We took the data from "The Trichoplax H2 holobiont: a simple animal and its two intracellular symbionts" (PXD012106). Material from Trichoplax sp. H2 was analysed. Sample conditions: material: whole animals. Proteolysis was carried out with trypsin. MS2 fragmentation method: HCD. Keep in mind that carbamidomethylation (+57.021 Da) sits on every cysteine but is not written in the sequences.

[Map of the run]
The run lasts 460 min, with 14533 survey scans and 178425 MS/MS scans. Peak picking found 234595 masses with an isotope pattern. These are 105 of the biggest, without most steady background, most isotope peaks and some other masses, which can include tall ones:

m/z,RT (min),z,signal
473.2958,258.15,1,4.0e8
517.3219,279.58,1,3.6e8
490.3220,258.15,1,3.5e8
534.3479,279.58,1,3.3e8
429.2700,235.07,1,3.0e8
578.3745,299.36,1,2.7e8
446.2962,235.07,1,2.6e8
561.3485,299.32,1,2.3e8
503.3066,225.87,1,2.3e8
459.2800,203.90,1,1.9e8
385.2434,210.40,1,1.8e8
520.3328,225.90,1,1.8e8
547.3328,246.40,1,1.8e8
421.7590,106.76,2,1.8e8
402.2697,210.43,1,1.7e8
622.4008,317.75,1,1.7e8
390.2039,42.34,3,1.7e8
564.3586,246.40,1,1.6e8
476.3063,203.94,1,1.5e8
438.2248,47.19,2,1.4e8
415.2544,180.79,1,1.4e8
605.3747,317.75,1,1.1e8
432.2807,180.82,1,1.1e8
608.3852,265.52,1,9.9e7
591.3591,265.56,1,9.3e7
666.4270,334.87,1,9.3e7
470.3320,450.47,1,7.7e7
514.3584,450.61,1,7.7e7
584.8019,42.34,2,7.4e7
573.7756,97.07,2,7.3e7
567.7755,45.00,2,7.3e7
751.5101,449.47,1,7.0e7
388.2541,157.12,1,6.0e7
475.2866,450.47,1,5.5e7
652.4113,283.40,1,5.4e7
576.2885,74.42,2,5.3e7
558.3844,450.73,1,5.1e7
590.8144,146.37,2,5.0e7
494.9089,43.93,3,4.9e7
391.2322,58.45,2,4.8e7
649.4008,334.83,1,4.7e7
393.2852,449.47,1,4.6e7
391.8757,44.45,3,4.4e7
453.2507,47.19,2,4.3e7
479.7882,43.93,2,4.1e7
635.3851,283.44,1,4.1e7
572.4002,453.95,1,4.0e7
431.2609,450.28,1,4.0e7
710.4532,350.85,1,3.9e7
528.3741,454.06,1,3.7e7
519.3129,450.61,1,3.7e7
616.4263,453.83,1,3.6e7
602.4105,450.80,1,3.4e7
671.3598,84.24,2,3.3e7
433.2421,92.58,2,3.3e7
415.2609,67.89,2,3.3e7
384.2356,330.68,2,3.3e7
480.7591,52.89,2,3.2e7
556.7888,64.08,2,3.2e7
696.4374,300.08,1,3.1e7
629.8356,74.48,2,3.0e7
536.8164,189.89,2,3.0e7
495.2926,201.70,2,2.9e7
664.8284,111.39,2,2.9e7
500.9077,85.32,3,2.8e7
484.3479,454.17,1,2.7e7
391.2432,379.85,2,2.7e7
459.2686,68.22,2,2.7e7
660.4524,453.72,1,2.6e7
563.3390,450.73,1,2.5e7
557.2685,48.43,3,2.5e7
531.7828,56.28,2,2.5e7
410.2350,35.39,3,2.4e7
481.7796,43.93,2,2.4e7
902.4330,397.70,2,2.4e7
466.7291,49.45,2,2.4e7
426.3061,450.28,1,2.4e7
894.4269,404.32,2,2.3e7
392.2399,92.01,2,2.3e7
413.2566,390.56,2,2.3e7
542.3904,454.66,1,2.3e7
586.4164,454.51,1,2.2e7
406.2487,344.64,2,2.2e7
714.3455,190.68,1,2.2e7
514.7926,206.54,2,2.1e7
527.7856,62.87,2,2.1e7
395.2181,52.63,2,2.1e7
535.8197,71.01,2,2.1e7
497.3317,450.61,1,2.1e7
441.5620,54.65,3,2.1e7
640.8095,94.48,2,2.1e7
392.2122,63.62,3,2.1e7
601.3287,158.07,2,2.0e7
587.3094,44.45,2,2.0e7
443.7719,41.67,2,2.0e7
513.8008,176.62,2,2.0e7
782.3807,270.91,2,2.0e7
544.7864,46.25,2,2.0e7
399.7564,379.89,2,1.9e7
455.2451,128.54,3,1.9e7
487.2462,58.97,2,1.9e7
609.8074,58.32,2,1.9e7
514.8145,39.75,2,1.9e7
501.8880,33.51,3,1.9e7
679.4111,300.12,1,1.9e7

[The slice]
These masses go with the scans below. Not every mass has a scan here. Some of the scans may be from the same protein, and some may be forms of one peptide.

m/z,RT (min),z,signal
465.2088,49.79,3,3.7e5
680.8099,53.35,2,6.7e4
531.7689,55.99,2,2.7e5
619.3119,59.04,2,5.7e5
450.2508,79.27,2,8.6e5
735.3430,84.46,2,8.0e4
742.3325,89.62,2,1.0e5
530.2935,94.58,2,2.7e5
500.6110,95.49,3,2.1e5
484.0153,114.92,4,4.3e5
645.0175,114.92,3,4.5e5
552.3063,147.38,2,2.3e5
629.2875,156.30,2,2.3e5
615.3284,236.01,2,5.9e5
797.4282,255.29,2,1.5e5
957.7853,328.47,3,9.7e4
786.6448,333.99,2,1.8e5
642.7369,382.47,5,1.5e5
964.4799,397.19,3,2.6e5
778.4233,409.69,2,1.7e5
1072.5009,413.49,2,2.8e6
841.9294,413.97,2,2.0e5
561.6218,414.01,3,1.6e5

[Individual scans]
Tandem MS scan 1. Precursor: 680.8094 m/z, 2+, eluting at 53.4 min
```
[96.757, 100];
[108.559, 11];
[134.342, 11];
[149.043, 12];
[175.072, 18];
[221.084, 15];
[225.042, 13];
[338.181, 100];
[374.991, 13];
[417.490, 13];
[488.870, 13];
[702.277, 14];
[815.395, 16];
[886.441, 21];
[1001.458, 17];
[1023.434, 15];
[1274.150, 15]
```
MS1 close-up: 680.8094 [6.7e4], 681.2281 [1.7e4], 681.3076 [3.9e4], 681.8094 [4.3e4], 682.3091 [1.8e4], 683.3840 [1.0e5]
Peptide candidates: {"NSTINESNYYR": "60%"}
From: Acid-sensing ion channel 3 (ASIC3, A0A5J6BTF2, Trichoplax adhaerens), if the peptide is right
Fragment ions: y2 = 338.181; b9 = 1023.434

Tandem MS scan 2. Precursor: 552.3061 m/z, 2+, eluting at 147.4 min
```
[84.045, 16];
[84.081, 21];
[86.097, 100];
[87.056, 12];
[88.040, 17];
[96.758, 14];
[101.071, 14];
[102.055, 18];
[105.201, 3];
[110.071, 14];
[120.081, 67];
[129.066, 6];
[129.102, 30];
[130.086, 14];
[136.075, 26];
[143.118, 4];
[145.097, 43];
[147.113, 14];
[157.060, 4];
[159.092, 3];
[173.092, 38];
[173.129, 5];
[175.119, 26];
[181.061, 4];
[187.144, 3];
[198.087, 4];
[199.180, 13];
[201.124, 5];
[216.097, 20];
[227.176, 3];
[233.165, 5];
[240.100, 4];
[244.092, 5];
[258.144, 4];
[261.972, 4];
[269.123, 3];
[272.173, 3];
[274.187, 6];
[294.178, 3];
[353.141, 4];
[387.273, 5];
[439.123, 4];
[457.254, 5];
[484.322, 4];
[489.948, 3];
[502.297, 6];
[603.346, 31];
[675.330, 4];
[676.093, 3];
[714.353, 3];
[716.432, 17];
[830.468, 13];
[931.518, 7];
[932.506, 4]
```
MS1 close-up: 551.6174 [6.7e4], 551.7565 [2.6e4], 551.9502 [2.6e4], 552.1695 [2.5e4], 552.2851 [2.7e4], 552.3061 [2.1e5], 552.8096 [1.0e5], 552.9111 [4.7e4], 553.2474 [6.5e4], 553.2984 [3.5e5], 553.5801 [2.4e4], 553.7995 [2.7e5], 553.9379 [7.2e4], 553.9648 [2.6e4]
Peptide candidates: {"TATNLTDIVR": "99%"}
From: Uncharacterized protein (TRIADDRAFT_54884, B3RT95, Trichoplax adhaerens)
Fragment ions: L/I immonium = 86.097; a2 = 145.097; b2 = 173.092; y5 = 603.346; y1 = 175.119; internal TN = 216.097; D immonium = 88.040; y6 = 716.432; y7 = 830.468; N immonium = 87.056; y8 = 931.518; y2 = 274.187; y4 = 502.297; y3 = 387.273; y8-H2O++ = 457.254; internal TN-H2O = 198.087

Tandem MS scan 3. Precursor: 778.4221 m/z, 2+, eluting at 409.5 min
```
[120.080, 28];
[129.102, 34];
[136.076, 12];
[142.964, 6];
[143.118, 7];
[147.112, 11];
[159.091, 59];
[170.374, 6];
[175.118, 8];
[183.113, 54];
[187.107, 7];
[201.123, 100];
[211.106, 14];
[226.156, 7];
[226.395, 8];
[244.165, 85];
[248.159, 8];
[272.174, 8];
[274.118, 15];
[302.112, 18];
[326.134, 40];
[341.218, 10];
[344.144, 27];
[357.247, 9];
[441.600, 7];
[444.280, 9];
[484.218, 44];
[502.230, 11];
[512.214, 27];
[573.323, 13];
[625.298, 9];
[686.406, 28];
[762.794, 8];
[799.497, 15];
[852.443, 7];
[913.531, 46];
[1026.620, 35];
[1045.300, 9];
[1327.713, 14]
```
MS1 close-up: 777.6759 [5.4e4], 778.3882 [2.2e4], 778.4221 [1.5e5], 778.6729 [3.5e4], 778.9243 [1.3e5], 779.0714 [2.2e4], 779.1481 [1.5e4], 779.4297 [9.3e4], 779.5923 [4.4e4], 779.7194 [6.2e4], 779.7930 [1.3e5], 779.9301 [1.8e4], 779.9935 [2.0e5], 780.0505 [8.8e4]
Peptide candidates: {"EVDWLNLIESLPK": "99%"}
From: Nudix hydrolase domain-containing protein (TRIADDRAFT_59074, B3S4G3, Trichoplax adhaerens)
Fragment ions: a2 = 201.123; y2 = 244.165; W immonium = 159.091; y8 = 913.531; b3-H2O = 326.134; y9 = 1026.620; y1-H2O = 129.102; y6 = 686.406; b4-H2O = 512.214; b3 = 344.144; internal DW = 302.112; internal DW-CO = 274.118; y7 = 799.497; b2-H2O = 211.106; y11 = 1327.713; y5 = 573.323; y1 = 147.112; internal LNL = 341.218; b5-H2O = 625.298; y4 = 444.280; y3 = 357.247; y2-H2O = 226.156

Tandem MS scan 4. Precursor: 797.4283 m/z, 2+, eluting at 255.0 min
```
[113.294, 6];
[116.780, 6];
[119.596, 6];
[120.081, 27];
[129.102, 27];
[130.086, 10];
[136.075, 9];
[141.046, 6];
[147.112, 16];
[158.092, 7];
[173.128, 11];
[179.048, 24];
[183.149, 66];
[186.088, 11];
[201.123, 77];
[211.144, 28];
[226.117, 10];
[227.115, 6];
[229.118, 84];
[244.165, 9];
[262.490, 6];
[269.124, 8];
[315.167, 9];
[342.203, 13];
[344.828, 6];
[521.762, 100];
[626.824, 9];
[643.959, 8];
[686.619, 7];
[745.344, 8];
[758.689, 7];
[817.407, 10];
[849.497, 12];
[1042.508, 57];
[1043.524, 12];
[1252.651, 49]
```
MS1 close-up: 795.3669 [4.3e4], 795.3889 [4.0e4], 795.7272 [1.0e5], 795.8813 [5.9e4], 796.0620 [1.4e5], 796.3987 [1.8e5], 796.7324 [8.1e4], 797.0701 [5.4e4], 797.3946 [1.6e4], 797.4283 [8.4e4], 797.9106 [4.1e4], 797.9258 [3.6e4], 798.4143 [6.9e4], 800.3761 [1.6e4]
Peptide candidates: {"DIIPLPQVNDNVEK": "90%"}
From: Uncharacterized protein (TRIADDRAFT_54884, B3RT95, Trichoplax adhaerens)
Fragment ions: y9++ = 521.762; b2 = 229.118; a2 = 201.123; internal IP-CO = 183.149; y9 = 1042.508; y11 = 1252.651; internal IP = 211.144; y1-H2O = 129.102; y1 = 147.112; b3 = 342.203; internal PQ = 226.117; y1-NH3 = 130.086; y7 = 817.407; y11++ = 626.824

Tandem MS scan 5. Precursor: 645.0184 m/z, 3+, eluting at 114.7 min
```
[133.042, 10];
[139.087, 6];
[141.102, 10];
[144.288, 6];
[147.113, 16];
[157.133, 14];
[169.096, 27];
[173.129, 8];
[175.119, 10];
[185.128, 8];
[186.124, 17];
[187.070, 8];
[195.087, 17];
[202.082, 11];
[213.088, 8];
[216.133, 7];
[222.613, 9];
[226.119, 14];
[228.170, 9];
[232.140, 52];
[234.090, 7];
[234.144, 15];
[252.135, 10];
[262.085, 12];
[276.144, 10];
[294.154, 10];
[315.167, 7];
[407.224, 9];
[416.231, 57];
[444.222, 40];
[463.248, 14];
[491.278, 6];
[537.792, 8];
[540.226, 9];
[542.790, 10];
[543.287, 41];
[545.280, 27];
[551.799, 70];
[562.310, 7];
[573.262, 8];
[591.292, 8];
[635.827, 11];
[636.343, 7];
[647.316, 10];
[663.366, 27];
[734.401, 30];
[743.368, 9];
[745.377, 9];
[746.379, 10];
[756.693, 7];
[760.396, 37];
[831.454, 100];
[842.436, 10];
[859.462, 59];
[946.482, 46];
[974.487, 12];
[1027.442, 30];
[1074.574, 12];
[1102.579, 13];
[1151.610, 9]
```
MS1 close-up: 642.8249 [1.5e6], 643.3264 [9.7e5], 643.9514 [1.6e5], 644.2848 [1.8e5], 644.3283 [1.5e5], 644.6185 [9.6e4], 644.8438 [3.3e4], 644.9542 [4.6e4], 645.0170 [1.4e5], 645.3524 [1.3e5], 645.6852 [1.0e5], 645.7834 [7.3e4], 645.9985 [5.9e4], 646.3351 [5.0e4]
Peptide candidates: {"KGEQFGIVKDPATVSAASK": "99%"}
From: Arginase (TRIADDRAFT_52723, B3RJY7, Trichoplax adhaerens)
Fragment ions: y9 = 831.454; b10++ = 551.799; b8 = 859.462; y9++ = 416.231; y10 = 946.482; b10-NH3++ = 543.287; b7 = 760.396; y8 = 734.401; y7 = 663.366; b2-NH3 = 169.096; b2 = 186.124; y1 = 147.113; y2 = 234.144; y5 = 463.248; b10 = 1102.579; y11 = 1074.574; b8-NH3 = 842.436; b10-H2O++ = 542.790; b6 = 647.316; y9-H2O++ = 407.224; b7-NH3 = 743.368; internal VK = 228.170; internal DP = 213.088; internal GE = 187.070; b5-NH3 = 573.262; y11++ = 537.792; y6 = 562.310; b3 = 315.167; y2-H2O = 216.133

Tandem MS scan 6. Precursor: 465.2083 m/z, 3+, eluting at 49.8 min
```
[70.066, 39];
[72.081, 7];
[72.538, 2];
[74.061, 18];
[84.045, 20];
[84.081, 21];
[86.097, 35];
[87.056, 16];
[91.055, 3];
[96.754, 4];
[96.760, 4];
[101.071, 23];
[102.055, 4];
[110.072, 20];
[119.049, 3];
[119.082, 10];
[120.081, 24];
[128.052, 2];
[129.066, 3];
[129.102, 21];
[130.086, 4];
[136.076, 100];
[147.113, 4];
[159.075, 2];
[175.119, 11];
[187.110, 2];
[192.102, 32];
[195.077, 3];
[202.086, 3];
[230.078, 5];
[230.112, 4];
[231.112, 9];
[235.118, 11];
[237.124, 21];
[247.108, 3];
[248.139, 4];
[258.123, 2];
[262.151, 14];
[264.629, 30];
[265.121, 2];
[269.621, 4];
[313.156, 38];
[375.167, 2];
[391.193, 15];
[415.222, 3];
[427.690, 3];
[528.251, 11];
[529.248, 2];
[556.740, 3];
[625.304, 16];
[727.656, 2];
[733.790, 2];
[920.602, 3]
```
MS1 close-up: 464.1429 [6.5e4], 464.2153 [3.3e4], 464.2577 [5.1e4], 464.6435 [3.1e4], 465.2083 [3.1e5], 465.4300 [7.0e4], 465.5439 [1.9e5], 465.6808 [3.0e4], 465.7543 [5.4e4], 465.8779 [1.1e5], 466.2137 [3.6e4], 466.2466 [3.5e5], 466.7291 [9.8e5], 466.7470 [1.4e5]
Peptide candidates: {"YTQFNDPHESR": "99%"}
From: MADS-box domain-containing protein (TRIADDRAFT_22691, B3RSU3, Trichoplax adhaerens)
Fragment ions: Y immonium = 136.076; P immonium = 70.066; y5++ = 313.156; y4++ = 264.629; F immonium = 120.081; Q immonium = 101.071; a2 = 237.124; E-H2O immonium = 84.045; H immonium = 110.072; T immonium = 74.061; y5 = 625.304; N immonium = 87.056; y3 = 391.193; y2 = 262.151; y4 = 528.251; internal PH = 235.118; y1 = 175.119; internal ND = 230.078; internal TQ = 230.112; E immonium = 102.055; y9-NH3++ = 556.740; b2-H2O = 247.108; y7++ = 427.690; b3-H2O = 375.167; b2 = 265.121

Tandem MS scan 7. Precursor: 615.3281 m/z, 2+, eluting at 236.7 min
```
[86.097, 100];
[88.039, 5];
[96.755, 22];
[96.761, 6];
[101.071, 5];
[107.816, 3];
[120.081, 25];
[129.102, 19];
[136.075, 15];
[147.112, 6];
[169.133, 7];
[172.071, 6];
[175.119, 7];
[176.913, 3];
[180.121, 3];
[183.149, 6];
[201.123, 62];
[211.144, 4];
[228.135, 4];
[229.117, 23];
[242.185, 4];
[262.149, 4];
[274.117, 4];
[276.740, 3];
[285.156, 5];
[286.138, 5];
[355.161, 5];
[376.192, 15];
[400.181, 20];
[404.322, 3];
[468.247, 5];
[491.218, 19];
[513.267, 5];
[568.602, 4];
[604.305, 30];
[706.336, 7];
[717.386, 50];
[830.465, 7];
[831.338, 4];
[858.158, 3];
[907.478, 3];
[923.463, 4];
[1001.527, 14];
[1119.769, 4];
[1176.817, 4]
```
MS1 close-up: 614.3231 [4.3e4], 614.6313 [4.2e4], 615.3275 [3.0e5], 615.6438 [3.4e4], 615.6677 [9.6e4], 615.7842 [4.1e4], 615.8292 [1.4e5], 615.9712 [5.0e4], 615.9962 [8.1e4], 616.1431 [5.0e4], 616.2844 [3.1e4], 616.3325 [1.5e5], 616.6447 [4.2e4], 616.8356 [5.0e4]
Peptide candidates: {"DLGNILLDNSR": "99%"}
From: Arginase (TRIADDRAFT_52723, B3RJY7, Trichoplax adhaerens)
Fragment ions: L/I immonium = 86.097; a2 = 201.123; y6 = 717.386; y5 = 604.305; b2 = 229.117; b4 = 400.181; y4 = 491.218; y3 = 376.192; y9 = 1001.527; y1 = 175.119; y7 = 830.465; internal GN = 172.071; internal LGN = 285.156; b5 = 513.267; a1 = 88.039; b3 = 286.138; internal NI = 228.135; y2 = 262.149

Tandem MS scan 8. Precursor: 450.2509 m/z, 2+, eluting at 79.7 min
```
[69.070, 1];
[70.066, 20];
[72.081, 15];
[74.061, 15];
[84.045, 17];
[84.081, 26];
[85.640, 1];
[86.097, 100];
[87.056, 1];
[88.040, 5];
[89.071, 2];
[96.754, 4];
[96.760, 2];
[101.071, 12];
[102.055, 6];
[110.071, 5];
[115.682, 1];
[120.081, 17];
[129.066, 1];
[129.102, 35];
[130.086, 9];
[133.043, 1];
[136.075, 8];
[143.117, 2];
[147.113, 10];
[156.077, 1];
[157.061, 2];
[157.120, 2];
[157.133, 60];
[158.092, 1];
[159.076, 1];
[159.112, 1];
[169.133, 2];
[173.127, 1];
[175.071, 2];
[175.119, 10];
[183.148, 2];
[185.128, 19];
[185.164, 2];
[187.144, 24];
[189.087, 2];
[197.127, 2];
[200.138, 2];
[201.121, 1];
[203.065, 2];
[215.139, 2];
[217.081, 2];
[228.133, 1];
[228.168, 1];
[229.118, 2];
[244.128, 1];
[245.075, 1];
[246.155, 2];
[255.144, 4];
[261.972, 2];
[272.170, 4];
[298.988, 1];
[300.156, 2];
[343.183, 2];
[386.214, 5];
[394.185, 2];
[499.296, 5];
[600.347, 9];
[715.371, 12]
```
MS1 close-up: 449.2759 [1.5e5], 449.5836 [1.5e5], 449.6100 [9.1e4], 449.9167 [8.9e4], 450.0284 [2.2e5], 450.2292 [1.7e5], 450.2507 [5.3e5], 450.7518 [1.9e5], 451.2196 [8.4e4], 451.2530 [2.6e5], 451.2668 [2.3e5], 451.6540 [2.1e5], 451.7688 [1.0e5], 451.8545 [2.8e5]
Peptide candidates: {"ALDTINPR": "99%"}
From: Arginase (TRIADDRAFT_52723, B3RJY7, Trichoplax adhaerens)
Fragment ions: L/I immonium = 86.097; a2 = 157.133; internal TI-CO = 187.144; P immonium = 70.066; b2 = 185.128; T immonium = 74.061; y6 = 715.371; y1 = 175.119; y5 = 600.347; D immonium = 88.040; y4 = 499.296; y3 = 386.214; y2 = 272.170; y2-NH3 = 255.144; internal TI = 215.139; internal LD = 229.118; internal DT-CO = 189.087; internal DT = 217.081; internal IN-CO = 200.138; b3 = 300.156; internal TI-H2O = 197.127; internal IN = 228.133; N immonium = 87.056; internal LD-CO = 201.121; y1-NH3 = 158.092

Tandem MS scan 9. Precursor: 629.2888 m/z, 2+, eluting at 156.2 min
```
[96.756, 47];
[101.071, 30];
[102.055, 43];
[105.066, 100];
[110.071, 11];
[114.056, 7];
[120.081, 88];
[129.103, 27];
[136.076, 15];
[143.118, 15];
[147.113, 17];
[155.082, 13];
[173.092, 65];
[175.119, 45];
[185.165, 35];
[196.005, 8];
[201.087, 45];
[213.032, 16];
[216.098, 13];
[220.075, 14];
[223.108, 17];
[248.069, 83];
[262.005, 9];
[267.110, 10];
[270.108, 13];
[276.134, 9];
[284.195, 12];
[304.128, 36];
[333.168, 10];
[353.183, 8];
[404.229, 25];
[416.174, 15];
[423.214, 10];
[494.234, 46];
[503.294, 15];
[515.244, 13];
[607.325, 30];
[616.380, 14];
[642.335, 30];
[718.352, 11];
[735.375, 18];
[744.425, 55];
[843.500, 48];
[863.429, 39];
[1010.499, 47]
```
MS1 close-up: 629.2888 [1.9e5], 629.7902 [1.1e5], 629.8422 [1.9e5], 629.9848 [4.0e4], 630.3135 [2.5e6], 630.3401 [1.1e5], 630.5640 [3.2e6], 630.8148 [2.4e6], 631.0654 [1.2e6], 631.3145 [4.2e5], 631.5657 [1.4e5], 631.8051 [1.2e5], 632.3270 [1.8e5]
Peptide candidates: {"SCFQQIGFDR": "99%"}
From: Uncharacterized protein (TRIADDRAFT_54884, B3RT95, Trichoplax adhaerens)
Fragment ions: F immonium = 120.081; b2 = 248.069; y8 = 1010.499; y4 = 494.234; y1 = 175.119; y7 = 863.429; Q immonium = 101.071; y5 = 607.325; y6 = 735.375; a2 = 220.075; y6-NH3 = 718.352; y7-H2O++ = 423.214

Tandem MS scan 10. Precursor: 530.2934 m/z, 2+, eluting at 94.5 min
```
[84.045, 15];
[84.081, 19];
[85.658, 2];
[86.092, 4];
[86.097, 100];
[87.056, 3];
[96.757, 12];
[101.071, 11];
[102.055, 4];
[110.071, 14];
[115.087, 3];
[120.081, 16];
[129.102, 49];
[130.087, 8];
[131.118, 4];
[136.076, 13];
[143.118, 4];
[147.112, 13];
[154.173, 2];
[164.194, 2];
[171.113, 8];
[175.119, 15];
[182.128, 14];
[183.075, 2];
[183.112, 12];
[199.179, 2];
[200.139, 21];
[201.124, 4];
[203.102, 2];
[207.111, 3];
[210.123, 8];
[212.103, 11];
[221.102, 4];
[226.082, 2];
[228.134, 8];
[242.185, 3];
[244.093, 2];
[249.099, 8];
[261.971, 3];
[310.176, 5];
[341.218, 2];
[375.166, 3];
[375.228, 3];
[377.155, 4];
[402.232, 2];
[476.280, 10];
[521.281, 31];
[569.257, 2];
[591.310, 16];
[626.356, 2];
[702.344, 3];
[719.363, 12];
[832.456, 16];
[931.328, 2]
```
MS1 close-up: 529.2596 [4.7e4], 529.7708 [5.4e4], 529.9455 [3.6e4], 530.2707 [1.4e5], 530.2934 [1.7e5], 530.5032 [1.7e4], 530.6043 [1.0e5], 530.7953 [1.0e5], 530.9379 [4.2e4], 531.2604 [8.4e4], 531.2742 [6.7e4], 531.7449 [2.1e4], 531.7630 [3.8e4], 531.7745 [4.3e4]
Peptide candidates: {"QVLQDTSLR": "99%"}
From: COMM domain-containing protein (TRIADDRAFT_30907, B3S867, Trichoplax adhaerens)
Fragment ions: L/I immonium = 86.097; precursor-H2O++ = 521.281; a2 = 200.139; y7 = 832.456; y5 = 591.310; Q-NH3 immonium = 84.045; y1 = 175.119; internal SL-H2O = 183.112; y6 = 719.363; a1 = 101.071; y4 = 476.280; b2-H2O = 210.123; b2 = 228.134; internal SL = 201.124; y6-NH3 = 702.344; y3 = 375.228; internal QD = 244.093; b3 = 341.218

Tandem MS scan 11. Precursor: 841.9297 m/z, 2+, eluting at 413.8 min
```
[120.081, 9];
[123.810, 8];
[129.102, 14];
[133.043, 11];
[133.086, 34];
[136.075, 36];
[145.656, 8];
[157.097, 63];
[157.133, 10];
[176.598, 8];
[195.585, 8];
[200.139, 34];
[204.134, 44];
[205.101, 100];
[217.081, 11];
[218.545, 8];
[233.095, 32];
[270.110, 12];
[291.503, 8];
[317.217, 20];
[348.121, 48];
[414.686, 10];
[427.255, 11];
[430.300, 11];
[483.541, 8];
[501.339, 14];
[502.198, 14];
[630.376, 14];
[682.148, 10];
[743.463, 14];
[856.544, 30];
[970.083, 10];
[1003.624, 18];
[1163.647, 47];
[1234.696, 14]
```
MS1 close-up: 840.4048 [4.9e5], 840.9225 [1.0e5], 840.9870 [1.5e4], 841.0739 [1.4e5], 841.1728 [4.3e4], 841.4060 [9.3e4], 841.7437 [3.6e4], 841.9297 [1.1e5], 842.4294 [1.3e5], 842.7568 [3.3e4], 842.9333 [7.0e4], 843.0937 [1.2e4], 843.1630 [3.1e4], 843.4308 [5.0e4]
Peptide candidates: {"TMDTACFIIEALLGK": "99%"}
From: Arginase (TRIADDRAFT_52723, B3RJY7, Trichoplax adhaerens)
Fragment ions: a2 = 205.101; b3 = 348.121; y10 = 1163.647; y2 = 204.134; b2 = 233.095; y8 = 856.544; y3 = 317.217; y9 = 1003.624; y6 = 630.376; y11 = 1234.696; y5 = 501.339; y7 = 743.463; b5-H2O = 502.198; y1-H2O = 129.102; y4 = 430.300; C(cam) immonium = 133.043; internal IIEA = 427.255; internal DT = 217.081; F immonium = 120.081

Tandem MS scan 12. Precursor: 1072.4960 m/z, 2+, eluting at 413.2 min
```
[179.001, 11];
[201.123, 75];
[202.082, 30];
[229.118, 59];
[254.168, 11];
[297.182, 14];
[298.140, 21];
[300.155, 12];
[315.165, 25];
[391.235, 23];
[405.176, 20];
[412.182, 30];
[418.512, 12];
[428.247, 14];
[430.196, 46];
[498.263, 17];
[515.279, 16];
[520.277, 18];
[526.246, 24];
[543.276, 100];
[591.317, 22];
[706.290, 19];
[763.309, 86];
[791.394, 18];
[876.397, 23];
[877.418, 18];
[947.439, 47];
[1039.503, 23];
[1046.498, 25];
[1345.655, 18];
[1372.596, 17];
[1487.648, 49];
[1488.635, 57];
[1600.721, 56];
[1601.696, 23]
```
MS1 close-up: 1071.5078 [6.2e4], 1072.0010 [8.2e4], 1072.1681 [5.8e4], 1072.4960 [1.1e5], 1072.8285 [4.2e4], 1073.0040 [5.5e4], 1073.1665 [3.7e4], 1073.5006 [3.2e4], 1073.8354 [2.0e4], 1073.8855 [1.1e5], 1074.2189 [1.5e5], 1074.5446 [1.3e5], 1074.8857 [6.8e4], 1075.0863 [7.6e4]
Peptide candidates: {"NVTDVKDGYIECLPYDDK": "60%"}
From: WD repeat-containing protein 63 (TRIADDRAFT_29120, B3S4X8, Trichoplax adhaerens), if the peptide is right
Fragment ions: y12 = 1487.648; b4 = 430.196; b4-H2O = 412.182; b3 = 315.165; b3-NH3 = 298.140; y11 = 1372.596

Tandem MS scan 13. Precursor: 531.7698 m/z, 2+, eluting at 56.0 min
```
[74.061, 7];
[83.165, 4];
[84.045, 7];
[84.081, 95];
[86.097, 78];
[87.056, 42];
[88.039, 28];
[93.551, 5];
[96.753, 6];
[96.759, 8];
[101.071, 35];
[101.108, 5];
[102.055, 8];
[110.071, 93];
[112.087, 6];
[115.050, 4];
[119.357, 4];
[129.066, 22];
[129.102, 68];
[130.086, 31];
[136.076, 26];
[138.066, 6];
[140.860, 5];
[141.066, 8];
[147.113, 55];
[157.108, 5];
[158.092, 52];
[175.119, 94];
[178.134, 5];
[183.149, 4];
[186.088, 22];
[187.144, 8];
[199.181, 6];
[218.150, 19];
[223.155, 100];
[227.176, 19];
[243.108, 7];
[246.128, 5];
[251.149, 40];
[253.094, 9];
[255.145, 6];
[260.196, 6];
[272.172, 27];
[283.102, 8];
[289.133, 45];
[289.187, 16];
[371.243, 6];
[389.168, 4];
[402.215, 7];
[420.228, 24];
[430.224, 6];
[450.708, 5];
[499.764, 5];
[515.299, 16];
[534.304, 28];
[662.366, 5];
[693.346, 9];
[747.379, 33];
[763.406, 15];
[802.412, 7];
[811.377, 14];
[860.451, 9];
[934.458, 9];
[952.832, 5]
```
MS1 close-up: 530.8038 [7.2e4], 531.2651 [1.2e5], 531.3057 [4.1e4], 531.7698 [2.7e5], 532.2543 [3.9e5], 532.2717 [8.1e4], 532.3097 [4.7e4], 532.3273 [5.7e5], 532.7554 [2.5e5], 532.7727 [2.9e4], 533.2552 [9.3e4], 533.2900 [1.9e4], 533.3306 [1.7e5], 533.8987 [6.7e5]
Peptide candidates: {"NANTQYVPR": "99%"}
From: WD repeat-containing protein 63 (TRIADDRAFT_29120, B3S4X8, Trichoplax adhaerens)
Fragment ions: y1 = 175.119; a2 = 158.092; a1 = 87.056; Q immonium = 101.071; y4 = 534.304; y2 = 272.172; Y immonium = 136.076; b2 = 186.088; y6 = 763.406; b3-NH3 = 283.102; Q-NH3 immonium = 84.045; T immonium = 74.061; y3 = 371.243; R-NH3 immonium = 112.087; y7-H2O++ = 430.224; y2-NH3 = 255.145; y1-H2O = 157.108; y5 = 662.366
Probable co-eluting peptide: GANQCIMAAK (2+), giving b2 = 129.066; y1 = 147.113; y2 = 218.150; b3 = 243.108; y3 = 289.187; y4 = 420.228; y6 = 693.346

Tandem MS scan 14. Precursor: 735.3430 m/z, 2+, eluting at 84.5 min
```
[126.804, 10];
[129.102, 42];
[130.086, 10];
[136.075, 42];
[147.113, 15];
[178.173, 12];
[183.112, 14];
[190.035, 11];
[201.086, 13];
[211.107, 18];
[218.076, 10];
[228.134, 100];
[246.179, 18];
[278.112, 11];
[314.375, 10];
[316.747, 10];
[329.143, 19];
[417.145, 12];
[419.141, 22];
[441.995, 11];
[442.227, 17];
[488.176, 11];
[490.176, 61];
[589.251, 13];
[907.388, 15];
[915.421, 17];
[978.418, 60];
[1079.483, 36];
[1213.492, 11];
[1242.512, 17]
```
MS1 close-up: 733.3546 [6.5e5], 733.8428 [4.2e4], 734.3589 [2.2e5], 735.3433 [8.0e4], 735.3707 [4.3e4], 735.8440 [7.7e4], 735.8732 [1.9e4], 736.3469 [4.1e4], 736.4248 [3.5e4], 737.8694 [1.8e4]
Peptide candidates: {"LNYTATDSNDEVK": "99%"}
From: COMM domain-containing protein (TRIADDRAFT_30907, B3S867, Trichoplax adhaerens)
Fragment ions: b2 = 228.134; y9 = 978.418; y1-H2O = 129.102; Y immonium = 136.075; y10 = 1079.483; y2 = 246.179; b2-NH3 = 211.107; y8 = 907.388; y1 = 147.113; internal NY = 278.112; y1-NH3 = 130.086

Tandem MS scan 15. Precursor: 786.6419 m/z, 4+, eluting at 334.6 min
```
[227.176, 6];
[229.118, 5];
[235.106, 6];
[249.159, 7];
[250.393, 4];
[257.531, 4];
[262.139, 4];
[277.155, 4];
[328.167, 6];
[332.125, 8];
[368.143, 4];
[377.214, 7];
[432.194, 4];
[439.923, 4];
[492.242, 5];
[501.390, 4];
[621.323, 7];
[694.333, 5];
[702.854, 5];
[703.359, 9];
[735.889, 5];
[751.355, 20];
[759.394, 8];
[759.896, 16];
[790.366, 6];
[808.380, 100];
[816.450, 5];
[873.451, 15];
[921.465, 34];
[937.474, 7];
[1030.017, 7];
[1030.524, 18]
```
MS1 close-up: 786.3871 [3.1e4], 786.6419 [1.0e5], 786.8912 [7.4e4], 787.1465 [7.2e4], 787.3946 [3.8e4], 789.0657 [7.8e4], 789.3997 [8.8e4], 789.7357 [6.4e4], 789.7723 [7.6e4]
Peptide candidates: unassigned

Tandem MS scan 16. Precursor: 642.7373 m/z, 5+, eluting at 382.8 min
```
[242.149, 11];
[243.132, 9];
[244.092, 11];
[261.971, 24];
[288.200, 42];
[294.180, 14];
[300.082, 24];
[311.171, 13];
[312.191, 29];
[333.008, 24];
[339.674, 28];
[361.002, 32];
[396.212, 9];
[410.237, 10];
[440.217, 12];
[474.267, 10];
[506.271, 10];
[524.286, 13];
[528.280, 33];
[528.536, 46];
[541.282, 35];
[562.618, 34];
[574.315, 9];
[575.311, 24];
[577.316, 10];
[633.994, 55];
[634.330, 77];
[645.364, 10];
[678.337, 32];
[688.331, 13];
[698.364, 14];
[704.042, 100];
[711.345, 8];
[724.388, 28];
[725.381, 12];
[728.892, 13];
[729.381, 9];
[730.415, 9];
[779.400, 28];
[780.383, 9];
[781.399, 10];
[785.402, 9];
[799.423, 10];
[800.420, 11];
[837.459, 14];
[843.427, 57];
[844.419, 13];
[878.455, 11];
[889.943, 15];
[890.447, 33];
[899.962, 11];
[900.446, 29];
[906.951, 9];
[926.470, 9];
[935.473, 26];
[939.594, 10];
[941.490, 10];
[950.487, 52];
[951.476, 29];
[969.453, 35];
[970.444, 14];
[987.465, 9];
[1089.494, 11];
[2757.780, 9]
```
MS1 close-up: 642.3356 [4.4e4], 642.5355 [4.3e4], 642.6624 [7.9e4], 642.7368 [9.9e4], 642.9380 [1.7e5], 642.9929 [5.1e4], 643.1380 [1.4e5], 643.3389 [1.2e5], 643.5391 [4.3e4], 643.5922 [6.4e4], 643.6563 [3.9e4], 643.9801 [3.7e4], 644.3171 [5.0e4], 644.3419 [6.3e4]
Peptide candidates: {"IQSVLEDDSLPITIGGDHSLAIGSIHGHTAR": "90%"}
From: Arginase (TRIADDRAFT_52723, B3RJY7, Trichoplax adhaerens)
Fragment ions: y21+++ = 704.042; y19+++ isotope = 634.330; y17++ = 843.427; y19+++ = 633.994; y19++ = 950.487; b9-H2O = 969.453; y5 = 541.282; y17+++ = 562.618; b26+++ = 890.447; y6 = 678.337; internal PIT = 312.191; y6++ = 339.674; y9 = 935.473; b9-NH3 = 970.444; internal PIT-H2O = 294.180; y14++ = 728.892; b3-H2O = 311.171; b2 = 242.149; y8 = 878.455; y18++ = 899.962; b4-H2O = 410.237; y19-H2O++ = 941.490; y7++ = 396.212; b9 = 987.465; internal LE = 243.132; b7 = 785.402

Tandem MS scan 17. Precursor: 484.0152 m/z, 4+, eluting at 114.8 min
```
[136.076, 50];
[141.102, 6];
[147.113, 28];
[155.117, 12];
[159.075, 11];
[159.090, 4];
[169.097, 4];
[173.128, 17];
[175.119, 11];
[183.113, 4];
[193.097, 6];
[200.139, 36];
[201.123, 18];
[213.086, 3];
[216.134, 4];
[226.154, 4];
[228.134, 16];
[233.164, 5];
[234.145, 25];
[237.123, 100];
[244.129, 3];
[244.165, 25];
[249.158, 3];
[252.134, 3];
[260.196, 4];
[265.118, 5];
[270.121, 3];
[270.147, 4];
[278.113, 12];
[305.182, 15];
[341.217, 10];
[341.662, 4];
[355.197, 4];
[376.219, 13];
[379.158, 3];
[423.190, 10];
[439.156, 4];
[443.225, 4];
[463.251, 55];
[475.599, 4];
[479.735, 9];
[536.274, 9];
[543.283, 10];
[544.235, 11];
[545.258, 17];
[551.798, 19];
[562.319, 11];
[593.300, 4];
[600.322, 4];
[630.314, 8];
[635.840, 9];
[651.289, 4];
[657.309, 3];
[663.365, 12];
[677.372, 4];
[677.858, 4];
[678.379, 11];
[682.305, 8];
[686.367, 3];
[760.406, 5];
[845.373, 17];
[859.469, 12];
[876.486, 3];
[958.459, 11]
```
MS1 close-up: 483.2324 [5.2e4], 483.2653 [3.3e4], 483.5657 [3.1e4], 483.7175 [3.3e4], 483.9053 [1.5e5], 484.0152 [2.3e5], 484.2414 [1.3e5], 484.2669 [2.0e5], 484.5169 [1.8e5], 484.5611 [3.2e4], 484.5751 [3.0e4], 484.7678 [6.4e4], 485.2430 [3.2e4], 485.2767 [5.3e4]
Same neutral mass as scan 5, at another charge and at about the same time. The peaks in common include that scan's b8, b10++, y1, y2, y5, y6 and y7.
Peptide candidates: {"KGEQFGIVKDPATVSAASK": "99%"}
From: Arginase (TRIADDRAFT_52723, B3RJY7, Trichoplax adhaerens)
Fragment ions: y5 = 463.251; y1 = 147.113; y2 = 234.145; b10++ = 551.798; y3 = 305.182; y4 = 376.219; y7 = 663.365; b8 = 859.469; y6 = 562.319; b10-NH3++ = 543.283; b12++ = 635.840; b2-NH3 = 169.097; y2-H2O = 216.134; b13-NH3++ = 677.858; b11++ = 600.322; internal PAT = 270.147; b4 = 443.225; internal PAT-H2O = 252.134; b13++ = 686.367

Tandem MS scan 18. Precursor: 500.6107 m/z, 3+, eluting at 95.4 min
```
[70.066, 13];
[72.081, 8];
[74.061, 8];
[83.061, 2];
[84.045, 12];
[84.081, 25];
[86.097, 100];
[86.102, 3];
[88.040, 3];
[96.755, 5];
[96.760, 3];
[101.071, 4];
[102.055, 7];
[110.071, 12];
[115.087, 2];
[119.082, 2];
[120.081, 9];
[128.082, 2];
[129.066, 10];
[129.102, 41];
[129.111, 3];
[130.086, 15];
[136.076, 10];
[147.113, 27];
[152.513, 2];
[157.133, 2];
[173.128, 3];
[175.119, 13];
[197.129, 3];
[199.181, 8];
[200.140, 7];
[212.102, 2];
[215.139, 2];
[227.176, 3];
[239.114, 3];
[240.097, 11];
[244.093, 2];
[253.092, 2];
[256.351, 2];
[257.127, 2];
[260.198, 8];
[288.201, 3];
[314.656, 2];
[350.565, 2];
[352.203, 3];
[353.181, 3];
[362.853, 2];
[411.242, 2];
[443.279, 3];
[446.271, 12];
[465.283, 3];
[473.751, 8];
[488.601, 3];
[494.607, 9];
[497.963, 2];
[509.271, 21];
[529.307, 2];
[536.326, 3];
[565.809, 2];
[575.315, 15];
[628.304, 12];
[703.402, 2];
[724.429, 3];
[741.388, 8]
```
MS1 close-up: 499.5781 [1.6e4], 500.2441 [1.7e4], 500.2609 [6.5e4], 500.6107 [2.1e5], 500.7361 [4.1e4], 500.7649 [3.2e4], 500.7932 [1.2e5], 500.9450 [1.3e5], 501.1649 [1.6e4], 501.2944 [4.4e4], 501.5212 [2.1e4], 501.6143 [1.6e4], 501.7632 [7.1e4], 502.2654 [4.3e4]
Peptide candidates: {"QQLLAAGDKEGTLR": "99%"}
From: WD repeat-containing protein 63 (TRIADDRAFT_29120, B3S4X8, Trichoplax adhaerens)
Fragment ions: L/I immonium = 86.097; K-NH3 immonium = 84.081; y10++ = 509.271; y5 = 575.315; y1 = 175.119; E-H2O immonium = 84.045; y4 = 446.271; b2-NH3 = 240.097; internal AG = 129.066; precursor-H2O+++ = 494.607; T immonium = 74.061; internal LL-CO = 199.181; y9++ = 473.751; E immonium = 102.055; a1 = 101.071; b4-H2O = 465.283; b2-H2O = 239.114; y6++ = 352.203; y2 = 288.201; b5-H2O = 536.326; b3-NH3 = 353.181; internal LL = 227.176; internal TL-H2O = 197.129; D immonium = 88.040; y6 = 703.402; y11++ = 565.809; internal AGD = 244.093; internal TL = 215.139; b2 = 257.127

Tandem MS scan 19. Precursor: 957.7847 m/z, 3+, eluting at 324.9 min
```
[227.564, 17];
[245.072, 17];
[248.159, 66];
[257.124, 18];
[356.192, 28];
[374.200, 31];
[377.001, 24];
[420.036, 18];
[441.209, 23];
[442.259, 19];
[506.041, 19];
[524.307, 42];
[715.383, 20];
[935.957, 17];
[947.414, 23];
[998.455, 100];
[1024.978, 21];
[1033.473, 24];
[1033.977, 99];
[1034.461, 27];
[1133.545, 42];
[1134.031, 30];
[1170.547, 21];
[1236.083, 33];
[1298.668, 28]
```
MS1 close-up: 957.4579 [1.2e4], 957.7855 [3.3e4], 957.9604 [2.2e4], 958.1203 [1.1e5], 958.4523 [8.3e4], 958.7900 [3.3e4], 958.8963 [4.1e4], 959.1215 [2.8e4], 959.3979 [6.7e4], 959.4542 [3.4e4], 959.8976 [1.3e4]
Peptide candidates: no confident match

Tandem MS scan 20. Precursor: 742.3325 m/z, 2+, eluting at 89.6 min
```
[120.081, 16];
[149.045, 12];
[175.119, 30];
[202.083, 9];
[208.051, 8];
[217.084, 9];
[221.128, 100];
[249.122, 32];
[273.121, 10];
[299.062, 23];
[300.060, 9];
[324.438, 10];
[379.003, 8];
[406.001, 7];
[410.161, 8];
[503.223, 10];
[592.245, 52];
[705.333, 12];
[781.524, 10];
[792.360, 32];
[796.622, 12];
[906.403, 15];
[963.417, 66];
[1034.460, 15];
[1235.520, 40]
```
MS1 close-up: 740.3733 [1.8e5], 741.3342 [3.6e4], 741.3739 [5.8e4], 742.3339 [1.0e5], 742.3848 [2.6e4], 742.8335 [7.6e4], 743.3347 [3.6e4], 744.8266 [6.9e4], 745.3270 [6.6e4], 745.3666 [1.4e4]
Peptide candidates: {"TFSNAGNSLGCAER": "99%"}
From: Peptide-N-glycosidase F N-terminal domain-containing protein (TRIADDRAFT_37261, B3RQD3, Trichoplax adhaerens)
Fragment ions: a2 = 221.128; y9 = 963.417; y5 = 592.245; y12 = 1235.520; y7 = 792.360; b2 = 249.122; y1 = 175.119; F immonium = 120.081; y8 = 906.403; y10 = 1034.460; y6 = 705.333; b5-H2O = 503.223

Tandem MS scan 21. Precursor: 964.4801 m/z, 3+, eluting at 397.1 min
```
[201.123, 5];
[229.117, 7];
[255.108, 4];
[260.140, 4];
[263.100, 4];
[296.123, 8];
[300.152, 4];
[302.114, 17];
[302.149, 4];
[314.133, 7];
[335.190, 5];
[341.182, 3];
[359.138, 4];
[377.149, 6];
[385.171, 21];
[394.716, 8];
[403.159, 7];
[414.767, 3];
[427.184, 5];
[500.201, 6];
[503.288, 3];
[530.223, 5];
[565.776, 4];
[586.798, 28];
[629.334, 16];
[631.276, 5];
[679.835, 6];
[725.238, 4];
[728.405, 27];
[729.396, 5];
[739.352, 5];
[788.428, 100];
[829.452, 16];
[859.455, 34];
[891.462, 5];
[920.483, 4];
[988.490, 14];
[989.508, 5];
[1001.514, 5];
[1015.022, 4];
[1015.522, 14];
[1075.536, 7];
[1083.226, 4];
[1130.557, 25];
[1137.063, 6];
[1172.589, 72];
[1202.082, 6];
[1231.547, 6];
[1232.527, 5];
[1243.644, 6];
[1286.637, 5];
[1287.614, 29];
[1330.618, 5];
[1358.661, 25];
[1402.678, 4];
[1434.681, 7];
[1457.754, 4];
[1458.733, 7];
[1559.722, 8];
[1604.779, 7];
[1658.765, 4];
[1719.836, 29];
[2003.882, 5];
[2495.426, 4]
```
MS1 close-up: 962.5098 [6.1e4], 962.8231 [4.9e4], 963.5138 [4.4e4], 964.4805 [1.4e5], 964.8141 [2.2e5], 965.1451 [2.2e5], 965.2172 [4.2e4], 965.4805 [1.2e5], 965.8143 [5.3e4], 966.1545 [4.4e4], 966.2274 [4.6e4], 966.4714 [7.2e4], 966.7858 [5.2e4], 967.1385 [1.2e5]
Peptide candidates: {"DRPLFVTWDIDVFDPSEAPSTGTAVR": "99%"}
From: Arginase (TRIADDRAFT_52723, B3RJY7, Trichoplax adhaerens)
Fragment ions: y8 = 788.428; y12 = 1172.589; y9 = 859.455; y13 = 1287.614; b14 = 1719.836; y12++ = 586.798; b6 = 728.405; b11 = 1358.661; b9 = 1130.557; internal PSEA = 385.171; internal WD = 302.114; b7 = 829.452; b5 = 629.334; b8 = 1015.522; y10 = 988.490; internal PSE-H2O = 296.123; y8++ = 394.716; internal PSE = 314.133; internal DI = 229.117; y11 = 1075.536; internal TWD = 403.159; b13 = 1604.779; y14 = 1434.681; b10 = 1243.644; b11++ = 679.835; internal VT = 201.123; internal WDID = 530.223; b9++ = 565.776; b12 = 1457.754; b2-NH3 = 255.108; internal FD = 263.100; y5 = 503.288

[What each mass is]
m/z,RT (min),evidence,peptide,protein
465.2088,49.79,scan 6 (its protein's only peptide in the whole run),YTQFNDPHESR,MADS-box domain-containing protein (B3RSU3) (rests on one peptide)
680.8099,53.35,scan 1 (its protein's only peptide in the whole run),NSTINESNYYR (uncertain),"ASIC3, if the peptide is right (rests on one peptide)"
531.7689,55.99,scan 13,NANTQYVPR,WD repeat-containing protein 63 (B3S4X8)
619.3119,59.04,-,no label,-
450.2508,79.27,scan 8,ALDTINPR,Arginase (B3RJY7)
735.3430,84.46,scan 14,LNYTATDSNDEVK,COMM domain-containing protein (B3S867)
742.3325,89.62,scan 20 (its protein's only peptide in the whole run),TFSNAGNSLGCAER,Peptide-N-glycosidase F N-terminal domain-containing protein (B3RQD3) (rests on one peptide)
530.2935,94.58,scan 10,QVLQDTSLR,COMM domain-containing protein (B3S867)
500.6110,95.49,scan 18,QQLLAAGDKEGTLR,WD repeat-containing protein 63 (B3S4X8)
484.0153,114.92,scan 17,KGEQFGIVKDPATVSAASK,Arginase (B3RJY7)
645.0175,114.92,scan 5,KGEQFGIVKDPATVSAASK,Arginase (B3RJY7)
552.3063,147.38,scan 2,TATNLTDIVR,Uncharacterized protein (B3RT95)
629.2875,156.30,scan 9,SCFQQIGFDR,Uncharacterized protein (B3RT95)
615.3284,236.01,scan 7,DLGNILLDNSR,Arginase (B3RJY7)
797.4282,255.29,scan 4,DIIPLPQVNDNVEK,Uncharacterized protein (B3RT95)
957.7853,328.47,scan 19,no label,-
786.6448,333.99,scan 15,no label,-
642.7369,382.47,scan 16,IQSVLEDDSLPITIGGDHSLAIGSIHGHTAR,Arginase (B3RJY7)
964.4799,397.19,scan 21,DRPLFVTWDIDVFDPSEAPSTGTAVR,Arginase (B3RJY7)
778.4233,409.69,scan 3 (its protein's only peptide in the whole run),EVDWLNLIESLPK,Nudix hydrolase domain-containing protein (B3S4G3) (rests on one peptide)
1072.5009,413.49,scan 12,NVTDVKDGYIECLPYDDK (uncertain),"WD repeat-containing protein 63 (B3S4X8), if the peptide is right"
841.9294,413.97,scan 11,TMDTACFIIEALLGK,Arginase (B3RJY7)
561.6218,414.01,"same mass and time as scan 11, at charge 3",TMDTACFIIEALLGK,Arginase (B3RJY7)

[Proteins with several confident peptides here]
- Scans 2, 4 and 9: 3 peptides of Uncharacterized protein (TRIADDRAFT_54884, B3RT95, Trichoplax adhaerens). These scans cover residues 20-29, 80-89 and 242-255 of its 397 residues.
- Scans 5, 7, 8, 11, 16, 17 and 21: 6 peptides of Arginase (TRIADDRAFT_52723, B3RJY7, Trichoplax adhaerens). These scans cover residues 79-108, 114-144, 243-250, 252-277 and 319-333 of its 343 residues.
- Scans 10 and 14: 2 peptides of COMM domain-containing protein (TRIADDRAFT_30907, B3S867, Trichoplax adhaerens). These scans cover residues 119-127 and 159-171 of its 200 residues.
- Scans 13 and 18: 2 peptides of WD repeat-containing protein 63 (TRIADDRAFT_29120, B3S4X8, Trichoplax adhaerens). These scans cover residues 211-219 and 728-741 of its 813 residues. Scan 12 may belong here too.